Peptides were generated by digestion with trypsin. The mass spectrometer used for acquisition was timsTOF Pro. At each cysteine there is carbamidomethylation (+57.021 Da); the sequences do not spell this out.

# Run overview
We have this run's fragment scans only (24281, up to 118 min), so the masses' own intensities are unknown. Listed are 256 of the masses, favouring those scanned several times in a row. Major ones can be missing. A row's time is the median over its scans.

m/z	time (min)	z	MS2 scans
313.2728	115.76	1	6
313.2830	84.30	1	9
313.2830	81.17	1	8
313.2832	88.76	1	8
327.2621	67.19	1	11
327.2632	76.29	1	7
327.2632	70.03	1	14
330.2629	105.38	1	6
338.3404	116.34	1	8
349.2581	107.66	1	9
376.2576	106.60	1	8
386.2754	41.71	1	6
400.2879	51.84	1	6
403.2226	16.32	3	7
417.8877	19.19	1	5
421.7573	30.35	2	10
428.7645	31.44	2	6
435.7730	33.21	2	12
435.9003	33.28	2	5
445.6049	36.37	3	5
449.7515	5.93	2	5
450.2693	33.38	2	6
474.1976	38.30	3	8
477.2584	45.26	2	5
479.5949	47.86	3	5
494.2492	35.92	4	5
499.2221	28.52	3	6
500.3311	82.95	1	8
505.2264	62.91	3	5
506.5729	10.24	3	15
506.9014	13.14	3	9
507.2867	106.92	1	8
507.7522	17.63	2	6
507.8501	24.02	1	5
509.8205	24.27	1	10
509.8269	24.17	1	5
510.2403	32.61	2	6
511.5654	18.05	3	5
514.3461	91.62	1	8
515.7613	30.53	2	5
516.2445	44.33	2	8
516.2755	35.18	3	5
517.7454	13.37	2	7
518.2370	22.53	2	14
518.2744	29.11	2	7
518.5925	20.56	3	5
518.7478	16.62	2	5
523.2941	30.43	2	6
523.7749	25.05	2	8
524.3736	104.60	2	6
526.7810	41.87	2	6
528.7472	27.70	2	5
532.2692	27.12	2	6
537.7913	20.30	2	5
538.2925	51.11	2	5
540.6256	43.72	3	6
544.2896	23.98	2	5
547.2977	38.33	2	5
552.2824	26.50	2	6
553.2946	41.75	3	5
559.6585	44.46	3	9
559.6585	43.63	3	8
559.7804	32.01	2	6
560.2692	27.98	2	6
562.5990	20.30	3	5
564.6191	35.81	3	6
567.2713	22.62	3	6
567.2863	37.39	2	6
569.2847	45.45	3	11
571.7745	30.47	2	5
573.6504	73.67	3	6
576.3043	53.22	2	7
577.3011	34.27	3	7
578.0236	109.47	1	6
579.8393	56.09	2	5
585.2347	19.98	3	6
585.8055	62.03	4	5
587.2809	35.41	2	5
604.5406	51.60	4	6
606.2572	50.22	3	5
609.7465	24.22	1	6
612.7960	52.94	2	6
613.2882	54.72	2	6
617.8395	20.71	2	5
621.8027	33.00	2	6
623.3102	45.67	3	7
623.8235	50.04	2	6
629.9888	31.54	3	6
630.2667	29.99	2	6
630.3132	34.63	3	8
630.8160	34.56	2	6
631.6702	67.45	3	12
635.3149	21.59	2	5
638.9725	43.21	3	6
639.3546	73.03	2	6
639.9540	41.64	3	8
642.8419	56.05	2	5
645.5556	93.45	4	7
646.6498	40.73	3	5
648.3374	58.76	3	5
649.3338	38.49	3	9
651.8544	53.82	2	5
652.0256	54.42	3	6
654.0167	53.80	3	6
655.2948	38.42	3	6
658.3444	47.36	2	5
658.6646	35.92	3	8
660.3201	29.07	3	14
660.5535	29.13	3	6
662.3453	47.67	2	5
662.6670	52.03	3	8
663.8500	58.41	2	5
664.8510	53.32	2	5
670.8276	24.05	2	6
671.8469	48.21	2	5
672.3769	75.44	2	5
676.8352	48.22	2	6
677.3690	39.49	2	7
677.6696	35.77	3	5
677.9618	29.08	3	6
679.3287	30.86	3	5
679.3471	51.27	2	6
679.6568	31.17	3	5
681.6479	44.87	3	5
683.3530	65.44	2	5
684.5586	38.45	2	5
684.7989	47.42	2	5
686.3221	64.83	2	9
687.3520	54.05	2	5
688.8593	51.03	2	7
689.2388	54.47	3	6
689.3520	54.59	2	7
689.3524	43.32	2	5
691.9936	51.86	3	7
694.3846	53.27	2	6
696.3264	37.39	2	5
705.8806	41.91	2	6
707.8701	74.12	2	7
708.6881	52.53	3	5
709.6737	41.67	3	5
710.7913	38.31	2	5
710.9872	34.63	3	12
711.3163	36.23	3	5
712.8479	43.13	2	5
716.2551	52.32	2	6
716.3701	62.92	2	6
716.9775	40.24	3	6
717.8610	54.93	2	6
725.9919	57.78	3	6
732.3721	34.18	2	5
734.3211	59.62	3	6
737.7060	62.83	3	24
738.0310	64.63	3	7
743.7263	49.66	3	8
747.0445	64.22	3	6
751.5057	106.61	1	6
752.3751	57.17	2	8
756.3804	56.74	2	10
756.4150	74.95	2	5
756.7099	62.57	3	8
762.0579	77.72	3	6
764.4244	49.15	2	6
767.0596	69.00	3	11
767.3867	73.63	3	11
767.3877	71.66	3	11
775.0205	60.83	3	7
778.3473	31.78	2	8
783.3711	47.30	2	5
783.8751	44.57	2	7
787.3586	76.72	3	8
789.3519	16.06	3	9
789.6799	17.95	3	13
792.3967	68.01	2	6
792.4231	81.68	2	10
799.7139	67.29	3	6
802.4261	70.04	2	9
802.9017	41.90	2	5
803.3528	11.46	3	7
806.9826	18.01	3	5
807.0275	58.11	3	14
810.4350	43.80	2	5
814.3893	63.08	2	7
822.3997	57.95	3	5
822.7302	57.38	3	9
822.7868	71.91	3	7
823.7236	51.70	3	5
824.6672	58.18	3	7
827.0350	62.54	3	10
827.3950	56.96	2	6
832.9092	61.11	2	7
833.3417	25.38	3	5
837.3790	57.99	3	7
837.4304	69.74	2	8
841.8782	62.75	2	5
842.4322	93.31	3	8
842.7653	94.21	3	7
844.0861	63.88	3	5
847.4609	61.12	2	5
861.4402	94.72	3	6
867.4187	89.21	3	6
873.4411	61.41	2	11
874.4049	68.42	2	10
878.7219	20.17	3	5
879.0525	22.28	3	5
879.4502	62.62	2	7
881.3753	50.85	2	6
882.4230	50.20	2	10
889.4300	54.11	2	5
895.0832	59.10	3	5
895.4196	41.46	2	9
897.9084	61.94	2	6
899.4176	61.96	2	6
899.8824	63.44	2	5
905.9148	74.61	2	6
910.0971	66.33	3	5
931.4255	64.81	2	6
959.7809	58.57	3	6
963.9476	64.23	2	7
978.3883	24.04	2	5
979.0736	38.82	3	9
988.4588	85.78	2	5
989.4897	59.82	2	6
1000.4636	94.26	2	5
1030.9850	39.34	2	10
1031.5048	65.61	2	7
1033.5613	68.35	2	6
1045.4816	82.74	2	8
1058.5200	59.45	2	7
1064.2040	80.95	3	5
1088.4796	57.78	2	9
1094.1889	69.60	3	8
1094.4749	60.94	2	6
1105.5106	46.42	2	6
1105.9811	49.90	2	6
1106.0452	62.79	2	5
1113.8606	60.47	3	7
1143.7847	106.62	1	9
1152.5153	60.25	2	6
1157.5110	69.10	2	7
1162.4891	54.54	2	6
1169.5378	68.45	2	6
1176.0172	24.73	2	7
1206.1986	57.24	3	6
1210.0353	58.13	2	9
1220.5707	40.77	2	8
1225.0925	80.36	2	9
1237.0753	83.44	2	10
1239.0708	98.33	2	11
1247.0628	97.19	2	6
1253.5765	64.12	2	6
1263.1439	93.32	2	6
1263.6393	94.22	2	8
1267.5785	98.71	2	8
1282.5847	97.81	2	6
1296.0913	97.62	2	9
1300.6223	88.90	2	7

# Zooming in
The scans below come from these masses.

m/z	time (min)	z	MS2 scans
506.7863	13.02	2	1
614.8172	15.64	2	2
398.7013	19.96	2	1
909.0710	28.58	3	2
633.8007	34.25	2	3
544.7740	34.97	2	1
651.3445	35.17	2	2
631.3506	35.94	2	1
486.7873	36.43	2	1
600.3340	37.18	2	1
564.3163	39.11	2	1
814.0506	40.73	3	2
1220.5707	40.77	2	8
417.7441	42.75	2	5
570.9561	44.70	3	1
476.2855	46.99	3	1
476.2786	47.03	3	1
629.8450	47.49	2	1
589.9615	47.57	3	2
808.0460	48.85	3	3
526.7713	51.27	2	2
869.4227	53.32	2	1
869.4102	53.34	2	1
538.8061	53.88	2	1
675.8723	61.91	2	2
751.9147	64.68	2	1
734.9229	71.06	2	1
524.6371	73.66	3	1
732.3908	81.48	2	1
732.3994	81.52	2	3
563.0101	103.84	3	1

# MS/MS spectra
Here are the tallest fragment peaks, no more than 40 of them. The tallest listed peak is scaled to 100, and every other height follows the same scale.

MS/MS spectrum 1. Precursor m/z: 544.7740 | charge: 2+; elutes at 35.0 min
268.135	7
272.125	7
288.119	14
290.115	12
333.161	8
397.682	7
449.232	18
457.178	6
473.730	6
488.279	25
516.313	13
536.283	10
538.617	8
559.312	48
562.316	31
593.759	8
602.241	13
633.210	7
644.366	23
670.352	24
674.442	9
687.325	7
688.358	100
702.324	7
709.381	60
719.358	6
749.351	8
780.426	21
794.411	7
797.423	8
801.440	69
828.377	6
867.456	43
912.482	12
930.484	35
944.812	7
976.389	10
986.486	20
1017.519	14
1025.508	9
Candidate sequences:
  ASELEAELAR 0.90
Identified fragments: y6 688.358; y7 801.440; y5 559.312; y8 930.484; y4 488.279; y6-H2O 670.352; y9 1017.519; b3 288.119; y8-H2O 912.482

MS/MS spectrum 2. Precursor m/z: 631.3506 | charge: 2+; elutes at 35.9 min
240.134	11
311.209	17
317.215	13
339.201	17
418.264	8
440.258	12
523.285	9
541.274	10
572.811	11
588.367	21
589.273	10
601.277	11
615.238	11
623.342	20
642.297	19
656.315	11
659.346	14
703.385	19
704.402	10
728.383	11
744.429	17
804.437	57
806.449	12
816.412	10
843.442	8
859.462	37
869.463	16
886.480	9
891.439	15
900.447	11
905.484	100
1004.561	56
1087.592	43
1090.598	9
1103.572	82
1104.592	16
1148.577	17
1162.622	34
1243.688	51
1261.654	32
Candidate sequences:
  VGTVTTDVATAVK 0.99
Identified fragments: y9 905.484; y8 804.437; y10 1004.561; y11-H2O 1087.592; y12 1162.622; y6 588.367; y7 703.385; b4-H2O 339.201; y3 317.215; b3-H2O 240.134; b7-H2O 656.315; y12-H2O 2+ 572.811; y4 418.264

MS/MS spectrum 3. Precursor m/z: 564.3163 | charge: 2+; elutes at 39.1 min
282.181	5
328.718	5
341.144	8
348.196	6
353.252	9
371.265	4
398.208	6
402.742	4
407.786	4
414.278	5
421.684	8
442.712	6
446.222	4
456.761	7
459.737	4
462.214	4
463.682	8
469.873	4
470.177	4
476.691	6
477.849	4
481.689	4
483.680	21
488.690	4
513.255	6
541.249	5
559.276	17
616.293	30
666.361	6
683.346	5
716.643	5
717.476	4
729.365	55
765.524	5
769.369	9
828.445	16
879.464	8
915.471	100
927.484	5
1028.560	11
Candidate sequences:
  VISVLGPDAEK 0.99
Identified fragments: y9 915.471; y7 729.365; y6 616.293; y5 559.276; y8 828.445; y10 1028.560; internal-GPDA 341.144; b3-H2O 282.181; y4 462.214

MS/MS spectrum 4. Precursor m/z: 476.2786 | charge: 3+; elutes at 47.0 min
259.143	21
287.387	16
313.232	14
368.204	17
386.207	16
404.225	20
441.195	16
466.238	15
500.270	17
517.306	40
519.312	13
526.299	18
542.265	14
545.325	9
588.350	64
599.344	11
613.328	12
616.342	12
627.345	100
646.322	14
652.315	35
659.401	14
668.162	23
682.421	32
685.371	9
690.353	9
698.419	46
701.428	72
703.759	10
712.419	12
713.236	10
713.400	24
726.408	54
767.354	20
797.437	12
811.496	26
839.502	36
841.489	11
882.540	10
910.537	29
Candidate sequences:
  LIRDEVLALQTR 0.90
Identified fragments: b5 627.345; y6 701.428; y5 588.350; b6 726.408; a6 698.419; y4 517.306; b7 839.502; b8 910.537; y2-NH3 259.143; y3 404.225; y3-H2O 386.207; a8 882.540

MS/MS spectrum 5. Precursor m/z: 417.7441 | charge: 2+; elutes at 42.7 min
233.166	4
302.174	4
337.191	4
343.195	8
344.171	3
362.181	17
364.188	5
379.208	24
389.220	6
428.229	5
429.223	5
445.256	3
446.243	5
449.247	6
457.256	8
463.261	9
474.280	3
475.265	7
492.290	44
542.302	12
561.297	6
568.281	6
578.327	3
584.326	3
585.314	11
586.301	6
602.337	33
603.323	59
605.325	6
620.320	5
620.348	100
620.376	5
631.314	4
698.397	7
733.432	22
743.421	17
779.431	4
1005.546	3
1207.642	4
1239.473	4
Candidate sequences:
  TIQLFGR 0.99
Identified fragments: y5 620.348; y5-NH3 603.323; y4 492.290; y3 379.208; y6 733.432; y3-NH3 362.181; b3 343.195; y4-NH3 475.265; y4-H2O 474.280

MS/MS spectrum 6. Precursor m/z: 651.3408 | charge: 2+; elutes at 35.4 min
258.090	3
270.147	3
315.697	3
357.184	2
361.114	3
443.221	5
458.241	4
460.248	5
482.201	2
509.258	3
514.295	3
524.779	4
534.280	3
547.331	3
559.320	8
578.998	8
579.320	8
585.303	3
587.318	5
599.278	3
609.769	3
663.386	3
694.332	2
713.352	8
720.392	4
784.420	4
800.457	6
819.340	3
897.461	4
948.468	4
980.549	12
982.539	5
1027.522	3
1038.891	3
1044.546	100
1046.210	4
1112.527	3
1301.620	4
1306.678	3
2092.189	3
Candidate sequences:
  GSIPM(ox)QLVQANK 0.90
Identified fragments: y9 1044.546; y9-CH4SO 980.549; y5 559.320; y10 2+ 579.320; y7 800.457; y4 460.248; y4-NH3 443.221; y9-NH3 1027.522; internal-PM(ox)QLV 585.303

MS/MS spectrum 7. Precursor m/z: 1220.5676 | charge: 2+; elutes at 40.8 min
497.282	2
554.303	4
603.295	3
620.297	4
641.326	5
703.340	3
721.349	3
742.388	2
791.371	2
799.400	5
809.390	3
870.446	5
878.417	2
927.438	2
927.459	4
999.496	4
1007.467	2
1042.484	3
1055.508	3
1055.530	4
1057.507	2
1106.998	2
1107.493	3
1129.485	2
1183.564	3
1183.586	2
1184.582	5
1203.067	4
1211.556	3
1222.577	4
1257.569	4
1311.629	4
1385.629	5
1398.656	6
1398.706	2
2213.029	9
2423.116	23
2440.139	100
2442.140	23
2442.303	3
Candidate sequences:
  VQQTYTSSFSGAGAGAGAGTSGPAGPR 0.99
Identified fragments: precursor 2440.139; y25 2213.029; y18 1398.656; y9 799.400; y10 870.446; b14 1385.629; y7 641.326; b5 620.297; y17 1311.629; b12 1257.569; y6 554.303; y13 1055.530; y11 927.459; y25 2+ isotope 1107.493; b6 721.349; b6-H2O 703.340; precursor-H2O 2+ 1211.556; b9 1042.484; y5 497.282; b7-NH3 791.371; y25 2+ 1106.998; y8 742.388; y15 1183.586

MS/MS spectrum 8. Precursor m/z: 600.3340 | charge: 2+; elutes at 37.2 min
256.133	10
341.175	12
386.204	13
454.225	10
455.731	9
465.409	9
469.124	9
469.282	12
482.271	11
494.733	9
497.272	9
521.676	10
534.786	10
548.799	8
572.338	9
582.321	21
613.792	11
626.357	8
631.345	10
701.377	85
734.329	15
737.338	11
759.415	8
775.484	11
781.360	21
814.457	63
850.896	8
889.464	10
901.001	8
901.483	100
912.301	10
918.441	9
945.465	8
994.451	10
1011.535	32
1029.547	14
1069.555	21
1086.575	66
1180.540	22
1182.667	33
Candidate sequences:
  LGQSLTPLGGEK 0.90
Identified fragments: y9 901.483; y7 701.377; y11 1086.575; y8 814.457; y10-H2O 1011.535; y11-NH3 1069.555; b6-H2O 582.321; y10 1029.547; b4 386.204; internal-PLGGE 454.225; y11-H2O 2+ 534.786

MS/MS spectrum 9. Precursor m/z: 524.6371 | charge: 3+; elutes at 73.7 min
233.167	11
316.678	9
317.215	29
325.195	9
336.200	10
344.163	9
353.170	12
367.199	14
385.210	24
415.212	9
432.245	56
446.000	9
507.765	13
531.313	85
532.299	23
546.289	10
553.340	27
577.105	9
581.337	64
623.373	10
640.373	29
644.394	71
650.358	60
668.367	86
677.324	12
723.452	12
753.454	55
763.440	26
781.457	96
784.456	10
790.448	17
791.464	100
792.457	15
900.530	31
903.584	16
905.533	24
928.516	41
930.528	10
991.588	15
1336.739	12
Candidate sequences:
  ERVPVSIFLVN(deam)GIK 0.98
Identified fragments: y7 791.464; b7 781.457; b6 668.367; y5 531.313; y6 644.394; b5 581.337; b6-H2O 650.358; y4 432.245; a7 753.454; b8 928.516; a8 900.530; y3 317.215; a6 640.373; a5 553.340; b7-H2O 763.440; y9 991.588; y4-NH3 415.212

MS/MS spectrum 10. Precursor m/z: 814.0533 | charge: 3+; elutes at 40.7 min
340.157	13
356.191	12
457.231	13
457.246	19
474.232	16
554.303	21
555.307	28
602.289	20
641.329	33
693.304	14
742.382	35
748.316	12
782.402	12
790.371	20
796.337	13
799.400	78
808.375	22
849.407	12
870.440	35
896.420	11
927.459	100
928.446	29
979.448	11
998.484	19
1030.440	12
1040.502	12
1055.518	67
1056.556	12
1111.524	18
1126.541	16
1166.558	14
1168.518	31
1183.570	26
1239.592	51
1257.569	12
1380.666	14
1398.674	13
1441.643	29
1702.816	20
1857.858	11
Same neutral mass as scan 7, in a different charge state and at about the same time. The peaks in common include that scan's y7, y8, y9, y10, y11, y13, y15 and y18.
Candidate sequences:
  VQQTYTSSFSGAGAGAGAGTSGPAGPR 0.99
Identified fragments: y11 927.459; y9 799.400; y13 1055.518; y10 870.440; y8 742.382; y7 641.329; b11-H2O 1168.518; y15 1183.570; b7 808.375; y6 554.303; b5-H2O 602.289; b7-H2O 790.371; b4 457.246; y12 998.484; y14 1126.541; y15-NH3 1166.558; y18-H2O 1380.666; y18 1398.674; b3 356.191; b12 1257.569

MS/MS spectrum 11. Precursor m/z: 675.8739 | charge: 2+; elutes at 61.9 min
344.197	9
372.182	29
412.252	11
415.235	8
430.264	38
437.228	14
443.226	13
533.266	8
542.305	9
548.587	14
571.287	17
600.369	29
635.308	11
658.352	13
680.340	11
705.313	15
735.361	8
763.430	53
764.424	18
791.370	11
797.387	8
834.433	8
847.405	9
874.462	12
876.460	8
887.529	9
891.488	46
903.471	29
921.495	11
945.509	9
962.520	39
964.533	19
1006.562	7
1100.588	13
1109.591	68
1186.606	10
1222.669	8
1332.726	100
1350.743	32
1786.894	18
Candidate sequences:
  QLFAQYGLPVSK 0.99
Identified fragments: y10 1109.591; y7 763.430; y8 891.488; y9 962.520; y4 430.264; b8-H2O 903.471; y6 600.369; b5-NH3 571.287; b4-NH3 443.226; y8-NH3 874.462; y4-H2O 412.252; b7-NH3 791.370; b11-H2O 1186.606; y9-NH3 945.509; y11 1222.669

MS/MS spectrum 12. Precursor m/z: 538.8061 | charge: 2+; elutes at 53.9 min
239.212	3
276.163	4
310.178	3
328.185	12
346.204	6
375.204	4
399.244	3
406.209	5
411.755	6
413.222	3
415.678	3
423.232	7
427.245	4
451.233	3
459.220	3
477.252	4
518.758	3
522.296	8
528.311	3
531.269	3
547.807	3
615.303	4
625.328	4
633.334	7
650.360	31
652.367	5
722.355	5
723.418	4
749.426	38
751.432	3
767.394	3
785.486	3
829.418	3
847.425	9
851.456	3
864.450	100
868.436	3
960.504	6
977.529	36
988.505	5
Candidate sequences:
  VIDVQVFTR 0.99
Identified fragments: y7 864.450; y6 749.426; y8 977.529; y5 650.360; b3 328.185; y7-NH3 847.425; y4 522.296; y5-NH3 633.334; y3 423.232; y8-NH3 960.504; y3-NH3 406.209; b4 427.245; y2 276.163; b3-H2O 310.178

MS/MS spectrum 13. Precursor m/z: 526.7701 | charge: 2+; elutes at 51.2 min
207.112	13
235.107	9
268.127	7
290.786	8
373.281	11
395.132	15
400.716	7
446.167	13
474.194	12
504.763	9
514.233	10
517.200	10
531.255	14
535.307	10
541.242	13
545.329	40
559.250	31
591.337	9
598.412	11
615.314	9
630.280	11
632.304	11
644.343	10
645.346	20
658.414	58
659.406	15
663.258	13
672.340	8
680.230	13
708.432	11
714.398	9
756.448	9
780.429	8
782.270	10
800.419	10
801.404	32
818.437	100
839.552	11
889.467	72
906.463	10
Candidate sequences:
  YACIGDIIK 0.99
Identified fragments: y7 818.437; y8 889.467; y6 658.414; y5 545.329; y7-NH3 801.404; b3 395.132; a2 207.112; internal-CIGD 446.167; y3 373.281; y7-H2O 800.419; b2 235.107; y7-H2O 2+ 400.716

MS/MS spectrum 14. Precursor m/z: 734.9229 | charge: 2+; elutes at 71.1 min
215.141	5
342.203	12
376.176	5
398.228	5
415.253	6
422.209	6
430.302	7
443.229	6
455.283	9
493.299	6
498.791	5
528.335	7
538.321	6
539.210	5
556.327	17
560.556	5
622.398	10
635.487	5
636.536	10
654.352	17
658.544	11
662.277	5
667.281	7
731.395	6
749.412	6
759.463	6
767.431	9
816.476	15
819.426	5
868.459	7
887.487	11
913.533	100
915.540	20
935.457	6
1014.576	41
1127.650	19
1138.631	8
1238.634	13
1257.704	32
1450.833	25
Candidate sequences:
  VLELTPGESIVAIK 0.99
Identified fragments: y9 913.533; y10 1014.576; y11 1127.650; b5 556.327; y8 816.476; b3 342.203; b4 455.283; b11 1138.631; y4 430.302; a5 528.335; b5-H2O 538.321; y7 759.463; y10-H2O 2+ 498.791

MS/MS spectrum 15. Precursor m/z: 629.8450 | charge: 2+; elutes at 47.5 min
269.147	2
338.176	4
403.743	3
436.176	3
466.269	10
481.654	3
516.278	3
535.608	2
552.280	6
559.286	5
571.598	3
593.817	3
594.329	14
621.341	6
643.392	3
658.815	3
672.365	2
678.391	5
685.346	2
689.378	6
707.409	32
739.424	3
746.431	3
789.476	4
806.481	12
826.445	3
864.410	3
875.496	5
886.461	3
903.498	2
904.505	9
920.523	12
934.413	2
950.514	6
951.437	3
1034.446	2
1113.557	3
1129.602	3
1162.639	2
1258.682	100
Candidate sequences:
  (pyro)-QVQNVLQRYK 0.99
Identified fragments: precursor 1258.682; y5 707.409; y4 594.329; y7 920.523; y6 806.481; y3 466.269; b5 552.280; y6 2+ 403.743; y8-NH3 2+ 516.278; b4-NH3 436.176; y7-NH3 903.498

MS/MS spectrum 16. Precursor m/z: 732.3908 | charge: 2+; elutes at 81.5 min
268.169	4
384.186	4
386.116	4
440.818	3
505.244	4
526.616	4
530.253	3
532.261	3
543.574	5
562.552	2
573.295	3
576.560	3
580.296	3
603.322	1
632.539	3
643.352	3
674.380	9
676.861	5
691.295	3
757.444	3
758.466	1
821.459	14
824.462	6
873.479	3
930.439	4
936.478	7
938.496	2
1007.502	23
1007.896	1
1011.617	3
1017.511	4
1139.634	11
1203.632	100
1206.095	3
Candidate sequences:
  IFPVADFAPM(ox)IVK 0.90
Identified fragments: y11 1203.632; y9 1007.502; y7 821.459; y11-CH4SO 1139.634; y6 674.380; y8 936.478; internal-PVADF 530.253; b6 643.352

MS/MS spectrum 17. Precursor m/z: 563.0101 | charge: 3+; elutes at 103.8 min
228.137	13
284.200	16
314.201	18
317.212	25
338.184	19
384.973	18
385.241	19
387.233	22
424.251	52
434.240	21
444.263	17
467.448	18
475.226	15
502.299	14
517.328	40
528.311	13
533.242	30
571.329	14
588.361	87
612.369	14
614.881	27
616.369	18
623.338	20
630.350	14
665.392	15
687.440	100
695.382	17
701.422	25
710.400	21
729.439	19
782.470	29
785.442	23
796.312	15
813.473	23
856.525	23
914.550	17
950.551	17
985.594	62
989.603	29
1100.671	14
Candidate sequences:
  TVGIAFLAGAVVASLLGK 0.90
Identified fragments: y7 687.440; y6 588.361; y11 985.594; b5-H2O 424.251; y5 517.328; y3 317.212; y8-NH3 2+ 385.241; internal-SLL 314.201; y10 914.550; b6-H2O 571.329

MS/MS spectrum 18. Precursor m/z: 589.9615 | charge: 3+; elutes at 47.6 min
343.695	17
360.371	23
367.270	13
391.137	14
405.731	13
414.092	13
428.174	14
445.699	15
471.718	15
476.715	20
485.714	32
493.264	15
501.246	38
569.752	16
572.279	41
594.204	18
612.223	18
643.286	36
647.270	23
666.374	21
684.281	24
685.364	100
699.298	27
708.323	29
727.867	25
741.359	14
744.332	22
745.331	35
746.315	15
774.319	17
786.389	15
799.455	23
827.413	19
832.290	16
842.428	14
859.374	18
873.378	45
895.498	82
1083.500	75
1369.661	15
Candidate sequences:
  VYHDQTEPLIAYYR 0.99
Identified fragments: y5 685.364; y7 895.498; b9 1083.500; b7 873.378; y4 572.279; y3 501.246; b5 643.286; b8 2+ 485.714; b6 744.332; b8-H2O 2+ 476.715

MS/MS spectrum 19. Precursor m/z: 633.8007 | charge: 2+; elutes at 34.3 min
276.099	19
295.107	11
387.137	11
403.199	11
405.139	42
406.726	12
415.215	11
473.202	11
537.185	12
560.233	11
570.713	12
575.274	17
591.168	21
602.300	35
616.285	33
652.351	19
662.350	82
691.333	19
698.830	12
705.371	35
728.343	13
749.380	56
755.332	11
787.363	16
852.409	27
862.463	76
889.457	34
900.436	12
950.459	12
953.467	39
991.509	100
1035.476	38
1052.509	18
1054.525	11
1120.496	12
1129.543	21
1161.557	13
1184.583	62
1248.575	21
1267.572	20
Candidate sequences:
  M(ox)QELSPAFEAK 0.99
Identified fragments: y9 991.509; y6 662.350; y8 862.463; y7 749.380; b3 405.139; b2 276.099; b10 1120.496; internal-SPAF 403.199; b3-H2O 387.137; b7-H2O 755.332

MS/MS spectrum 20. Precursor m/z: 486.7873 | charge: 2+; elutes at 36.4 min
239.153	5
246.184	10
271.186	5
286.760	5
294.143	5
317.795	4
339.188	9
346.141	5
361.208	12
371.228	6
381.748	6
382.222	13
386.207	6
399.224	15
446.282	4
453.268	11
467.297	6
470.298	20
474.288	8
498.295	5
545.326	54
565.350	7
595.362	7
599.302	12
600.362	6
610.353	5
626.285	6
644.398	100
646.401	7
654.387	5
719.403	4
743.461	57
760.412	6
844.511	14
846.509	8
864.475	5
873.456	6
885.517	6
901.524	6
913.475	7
Candidate sequences:
  AGTVVAIDVK 0.99
Identified fragments: y6 644.398; y7 743.461; y5 545.326; internal-VAID 399.224; y8 844.511; y3 361.208; y2 246.184; y4 474.288; y9 901.524; internal-TVVA 371.228

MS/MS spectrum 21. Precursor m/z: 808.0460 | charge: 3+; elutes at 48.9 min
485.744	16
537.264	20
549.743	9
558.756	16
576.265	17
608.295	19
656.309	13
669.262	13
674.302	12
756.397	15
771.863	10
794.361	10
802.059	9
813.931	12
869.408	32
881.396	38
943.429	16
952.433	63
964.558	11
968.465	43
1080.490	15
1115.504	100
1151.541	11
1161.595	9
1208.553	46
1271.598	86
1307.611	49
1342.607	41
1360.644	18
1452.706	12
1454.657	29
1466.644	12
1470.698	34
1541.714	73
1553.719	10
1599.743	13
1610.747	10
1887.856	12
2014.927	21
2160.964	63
Candidate sequences:
  RGNPLDTDVM(ox)VGAQASQEQFDK 0.99
Identified fragments: b10 1115.504; b12 1271.598; b15 1541.714; y8 952.433; b20 2160.964; y12 1307.611; y11 1208.553; b9 968.465; y7 881.396; b14 1470.698; b8 869.408; y13 1454.657; y4 537.264; y10 2+ 576.265; b18 2+ 943.429; y9 1080.490; b14-H2O 1452.706; y10 1151.541; b16-H2O 1610.747; y6 794.361; y14 1553.719; b10-NH3 2+ 549.743

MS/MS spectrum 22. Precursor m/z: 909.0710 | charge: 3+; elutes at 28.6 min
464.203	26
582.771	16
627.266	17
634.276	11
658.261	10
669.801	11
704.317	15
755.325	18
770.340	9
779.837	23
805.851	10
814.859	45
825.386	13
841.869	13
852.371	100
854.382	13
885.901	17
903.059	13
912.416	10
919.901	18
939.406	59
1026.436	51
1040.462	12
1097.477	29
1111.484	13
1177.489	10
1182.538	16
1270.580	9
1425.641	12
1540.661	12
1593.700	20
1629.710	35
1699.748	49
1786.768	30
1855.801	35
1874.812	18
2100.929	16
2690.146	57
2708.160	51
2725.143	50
Candidate sequences:
  SASASAAHAASQAASSSNAASSPGAYSDSR 0.90
Identified fragments: y8 852.371; y9 939.406; y10 1026.436; b20 1699.748; b19 2+ 814.859; b22-H2O 1855.801; b21 1786.768; y11 1097.477; y4 464.203; y7 755.325; y5 627.266; b14 1182.538; b14-H2O 2+ 582.771; b10 825.386; b20-NH3 2+ 841.869; precursor-H2O 3+ 903.059; b12 1040.462; b18-NH3 1540.661; b16-H2O 2+ 669.801; b19-H2O 2+ 805.851; b11 912.416; b18-H2O 2+ 770.340

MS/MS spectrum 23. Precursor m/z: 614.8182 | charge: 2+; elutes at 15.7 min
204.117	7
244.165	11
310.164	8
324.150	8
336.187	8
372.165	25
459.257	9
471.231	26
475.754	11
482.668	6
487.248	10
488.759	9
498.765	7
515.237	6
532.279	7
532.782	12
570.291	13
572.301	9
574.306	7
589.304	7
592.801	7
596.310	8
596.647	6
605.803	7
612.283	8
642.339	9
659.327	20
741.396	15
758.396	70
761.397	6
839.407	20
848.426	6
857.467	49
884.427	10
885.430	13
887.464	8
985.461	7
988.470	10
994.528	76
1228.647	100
Candidate sequences:
  FSHVVAENTPK 0.99
Identified fragments: y9 994.528; y7 758.396; y8 857.467; b4 471.231; b3 372.165; y6 659.327; y5-H2O 570.291; y10-NH3 2+ 532.782; y2 244.165; b8 884.427; y9-H2O 2+ 488.759; y4 459.257; b9 985.461; y10-H2O 2+ 532.279; precursor-H2O 2+ 605.803

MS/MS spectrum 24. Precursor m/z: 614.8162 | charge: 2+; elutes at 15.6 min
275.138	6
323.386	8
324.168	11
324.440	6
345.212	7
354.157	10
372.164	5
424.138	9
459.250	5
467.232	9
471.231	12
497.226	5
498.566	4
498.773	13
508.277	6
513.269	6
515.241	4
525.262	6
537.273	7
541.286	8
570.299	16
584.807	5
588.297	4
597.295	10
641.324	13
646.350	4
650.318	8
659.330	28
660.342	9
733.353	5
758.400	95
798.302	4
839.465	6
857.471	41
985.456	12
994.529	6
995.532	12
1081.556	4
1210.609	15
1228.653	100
The same precursor as scan 23 and at about the same time. The peaks in common include that scan's b3, b4, b9, y4, y6, y7, y8 and y9.
Candidate sequences:
  FSHVVAENTPK 0.99
Identified fragments: y7 758.400; y8 857.471; y6 659.330; b5 570.299; y6-H2O 641.324; b9 985.456; b4 471.231; b3-H2O 354.157; y10 2+ 541.286; y3 345.212; y9 994.529; y8-H2O 839.465; y4 459.250; b3 372.164; y10 1081.556; y5 588.297

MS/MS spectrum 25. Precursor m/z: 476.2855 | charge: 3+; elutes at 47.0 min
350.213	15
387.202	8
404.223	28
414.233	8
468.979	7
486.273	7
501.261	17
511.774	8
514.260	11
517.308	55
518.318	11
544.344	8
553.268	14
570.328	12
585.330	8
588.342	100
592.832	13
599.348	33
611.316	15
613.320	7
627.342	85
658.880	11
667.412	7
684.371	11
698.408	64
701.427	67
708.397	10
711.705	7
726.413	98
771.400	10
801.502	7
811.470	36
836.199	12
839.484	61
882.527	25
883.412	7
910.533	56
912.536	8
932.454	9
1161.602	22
Same precursor as scan 4 and at about the same time. Shared peaks include scan 4's b5, b6, b7, b8, y3, y4, y5 and y6.
Candidate sequences:
  LIRDEVLALQTR 0.90
Identified fragments: y5 588.342; b6 726.413; b5 627.342; y6 701.427; b7 839.484; b8 910.533; y4 517.308; a5 599.348; y3 404.223; y5-H2O 570.328; internal-IRDE 514.260; b6-H2O 708.397; internal-ALQT 414.233; y3-NH3 387.202

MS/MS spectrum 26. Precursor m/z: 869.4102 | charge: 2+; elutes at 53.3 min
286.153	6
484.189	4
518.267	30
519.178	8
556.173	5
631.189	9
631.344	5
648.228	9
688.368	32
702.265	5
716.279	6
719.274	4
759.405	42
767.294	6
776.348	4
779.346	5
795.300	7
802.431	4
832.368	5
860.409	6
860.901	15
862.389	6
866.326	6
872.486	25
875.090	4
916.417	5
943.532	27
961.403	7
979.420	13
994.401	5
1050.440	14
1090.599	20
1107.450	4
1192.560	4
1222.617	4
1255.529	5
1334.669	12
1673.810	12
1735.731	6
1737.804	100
Candidate sequences:
  M(ox)AGQDEFALAGISQQR 0.99
Identified fragments: precursor 1737.804; y7 759.405; y6 688.368; y4 518.267; y9 943.532; y8 872.486; y10 1090.599; precursor-NH3 2+ 860.901; b10 1050.440; b9 979.420; y12 1334.669; b6 648.228; b5 519.178; b7 795.300; b9-H2O 961.403; a7 767.294; b8 866.326; precursor-H2O 2+ 860.409; y2-NH3 286.153; y5 631.344

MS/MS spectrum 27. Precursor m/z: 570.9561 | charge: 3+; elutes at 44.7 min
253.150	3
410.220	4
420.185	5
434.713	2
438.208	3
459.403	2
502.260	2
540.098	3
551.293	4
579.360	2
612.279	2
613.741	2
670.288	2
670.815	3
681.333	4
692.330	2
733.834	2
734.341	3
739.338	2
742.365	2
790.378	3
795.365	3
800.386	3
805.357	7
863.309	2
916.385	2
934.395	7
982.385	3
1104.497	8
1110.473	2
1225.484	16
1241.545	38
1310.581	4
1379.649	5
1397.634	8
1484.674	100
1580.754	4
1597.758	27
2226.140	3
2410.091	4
Candidate sequences:
  LISGVHGLEDEGEDIK 0.99
Identified fragments: y14 1484.674; y11 1241.545; y15 1597.758; y13 1397.634; y10 1104.497; y8 934.395; y7 805.357; y12 2+ 670.815; y15-H2O 2+ 790.378; y14-H2O 2+ isotope 734.341; y11-H2O 2+ 612.279; y8-H2O 916.385; b10-H2O 2+ 502.260; y14-H2O 2+ 733.834

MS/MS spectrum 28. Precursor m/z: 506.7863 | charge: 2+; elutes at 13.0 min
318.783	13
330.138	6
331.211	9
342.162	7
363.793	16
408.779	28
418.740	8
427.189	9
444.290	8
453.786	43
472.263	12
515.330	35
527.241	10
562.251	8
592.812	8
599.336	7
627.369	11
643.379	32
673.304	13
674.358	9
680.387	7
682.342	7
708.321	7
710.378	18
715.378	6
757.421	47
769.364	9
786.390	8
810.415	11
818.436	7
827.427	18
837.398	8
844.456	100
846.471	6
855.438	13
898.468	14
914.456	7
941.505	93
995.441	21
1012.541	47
Candidate sequences:
  APSNQAIVGR 0.90
Identified fragments: y8 844.456; y9 941.505; y7 757.421; precursor 1012.541; y5 515.330; y6 643.379; y8-NH3 827.427; internal-PSNQ 427.189; y3 331.211; y4 444.290; b7 682.342; internal-SNQ 330.138

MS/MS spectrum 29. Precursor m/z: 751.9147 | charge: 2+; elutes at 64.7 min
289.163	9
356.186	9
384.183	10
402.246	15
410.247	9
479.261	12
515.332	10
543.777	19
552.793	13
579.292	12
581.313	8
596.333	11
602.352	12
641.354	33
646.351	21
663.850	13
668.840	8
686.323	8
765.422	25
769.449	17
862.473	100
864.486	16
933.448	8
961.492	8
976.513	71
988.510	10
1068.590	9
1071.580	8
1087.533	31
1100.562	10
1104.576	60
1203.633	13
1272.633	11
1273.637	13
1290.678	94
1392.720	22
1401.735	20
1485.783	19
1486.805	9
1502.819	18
Candidate sequences:
  IVSVQNPYSLLNR 0.99
Identified fragments: y7 862.473; y11 1290.678; y8 976.513; y9 1104.576; b6 641.354; y9-NH3 1087.533; y6 765.422; precursor 1502.819; y3 402.246; y10 1203.633; y9 2+ 552.793; y11-NH3 1273.637; y5 602.352; y4 515.332; b9 988.510; y2 289.163

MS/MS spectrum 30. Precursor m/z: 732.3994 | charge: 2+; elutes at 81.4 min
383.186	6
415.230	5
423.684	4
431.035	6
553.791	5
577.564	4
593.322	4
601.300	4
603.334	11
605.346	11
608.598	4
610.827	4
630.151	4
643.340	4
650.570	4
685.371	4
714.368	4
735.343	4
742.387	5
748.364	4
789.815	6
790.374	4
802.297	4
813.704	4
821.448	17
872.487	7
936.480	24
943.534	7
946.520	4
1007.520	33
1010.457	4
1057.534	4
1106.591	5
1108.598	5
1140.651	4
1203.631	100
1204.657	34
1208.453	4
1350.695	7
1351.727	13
Same precursor as scan 16 and at about the same time. Shared peaks include that scan's b6, y7, y8, y9 and y11.
Candidate sequences:
  IFPVADFAPM(ox)IVK 0.99
Identified fragments: y11 1203.631; y9 1007.520; y8 936.480; y7 821.448; y12 1350.695; internal-PVAD 383.186; y10 1106.591; internal-FPVA 415.230; y10 2+ 553.791; y11-H2O 2+ 593.322; b6 643.340

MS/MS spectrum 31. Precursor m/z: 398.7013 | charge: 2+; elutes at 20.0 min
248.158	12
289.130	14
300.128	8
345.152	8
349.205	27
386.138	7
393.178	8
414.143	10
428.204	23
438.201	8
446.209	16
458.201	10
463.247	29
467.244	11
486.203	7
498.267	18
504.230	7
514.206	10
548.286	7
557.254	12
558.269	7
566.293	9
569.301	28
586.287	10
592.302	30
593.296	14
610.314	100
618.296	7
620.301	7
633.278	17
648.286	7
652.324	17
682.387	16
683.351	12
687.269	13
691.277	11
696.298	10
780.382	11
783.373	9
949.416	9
Candidate sequences:
  WGGFTTK 0.75
Identified fragments: y6 610.314; y6-H2O 592.302; y3 349.205; y6-NH3 593.296; y2 248.158

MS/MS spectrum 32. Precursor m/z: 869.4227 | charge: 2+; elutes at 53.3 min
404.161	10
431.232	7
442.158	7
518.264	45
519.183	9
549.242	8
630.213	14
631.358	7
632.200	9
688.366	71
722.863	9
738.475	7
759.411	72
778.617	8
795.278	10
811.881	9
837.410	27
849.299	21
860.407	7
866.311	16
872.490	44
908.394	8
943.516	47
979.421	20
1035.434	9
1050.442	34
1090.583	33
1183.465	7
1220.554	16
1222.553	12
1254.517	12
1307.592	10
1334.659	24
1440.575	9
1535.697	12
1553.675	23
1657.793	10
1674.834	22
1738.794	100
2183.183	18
Same precursor as scan 26 and at about the same time. Recurring here: scan 26's y4, y5, y6, y7, y8, y9, y10 and y12.
Candidate sequences:
  M(ox)AGQDEFALAGISQQR 0.90
Identified fragments: y7 759.411; y6 688.366; y9 943.516; y4 518.264; y8 872.490; b10 1050.442; y10 1090.583; precursor-CH4SO 2+ 837.410; y12 1334.659; b8-NH3 849.299; b9 979.421; b12 1220.554; b6-H2O 630.213; b13 1307.592; b4 404.161; b7 795.278; y13-H2O 2+ 722.863; b5 519.183; y5 631.358; precursor-H2O 2+ 860.407; y3 431.232

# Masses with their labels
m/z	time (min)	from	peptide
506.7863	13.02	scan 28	APSNQAIVGR
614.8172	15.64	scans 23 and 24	FSHVVAENTPK
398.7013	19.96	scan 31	WGGFTTK (uncertain)
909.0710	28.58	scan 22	SASASAAHAASQAASSSNAASSPGAYSDSR
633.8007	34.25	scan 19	M(ox)QELSPAFEAK
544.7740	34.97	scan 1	ASELEAELAR
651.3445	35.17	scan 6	GSIPM(ox)QLVQANK
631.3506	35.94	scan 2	VGTVTTDVATAVK
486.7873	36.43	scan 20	AGTVVAIDVK
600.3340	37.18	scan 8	LGQSLTPLGGEK
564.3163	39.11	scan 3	VISVLGPDAEK
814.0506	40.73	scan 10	VQQTYTSSFSGAGAGAGAGTSGPAGPR
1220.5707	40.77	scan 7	VQQTYTSSFSGAGAGAGAGTSGPAGPR
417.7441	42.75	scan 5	TIQLFGR
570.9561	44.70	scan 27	LISGVHGLEDEGEDIK
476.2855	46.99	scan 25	LIRDEVLALQTR
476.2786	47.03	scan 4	LIRDEVLALQTR
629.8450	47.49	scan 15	(pyro)-QVQNVLQRYK
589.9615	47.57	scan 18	VYHDQTEPLIAYYR
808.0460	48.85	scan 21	RGNPLDTDVM(ox)VGAQASQEQFDK
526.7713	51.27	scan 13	YACIGDIIK
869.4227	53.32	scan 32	M(ox)AGQDEFALAGISQQR
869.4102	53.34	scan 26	M(ox)AGQDEFALAGISQQR
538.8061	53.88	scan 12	VIDVQVFTR
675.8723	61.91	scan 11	QLFAQYGLPVSK
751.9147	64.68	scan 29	IVSVQNPYSLLNR
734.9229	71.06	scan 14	VLELTPGESIVAIK
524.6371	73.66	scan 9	ERVPVSIFLVN(deam)GIK
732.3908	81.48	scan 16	IFPVADFAPM(ox)IVK
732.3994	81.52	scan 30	IFPVADFAPM(ox)IVK
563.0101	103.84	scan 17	TVGIAFLAGAVVASLLGK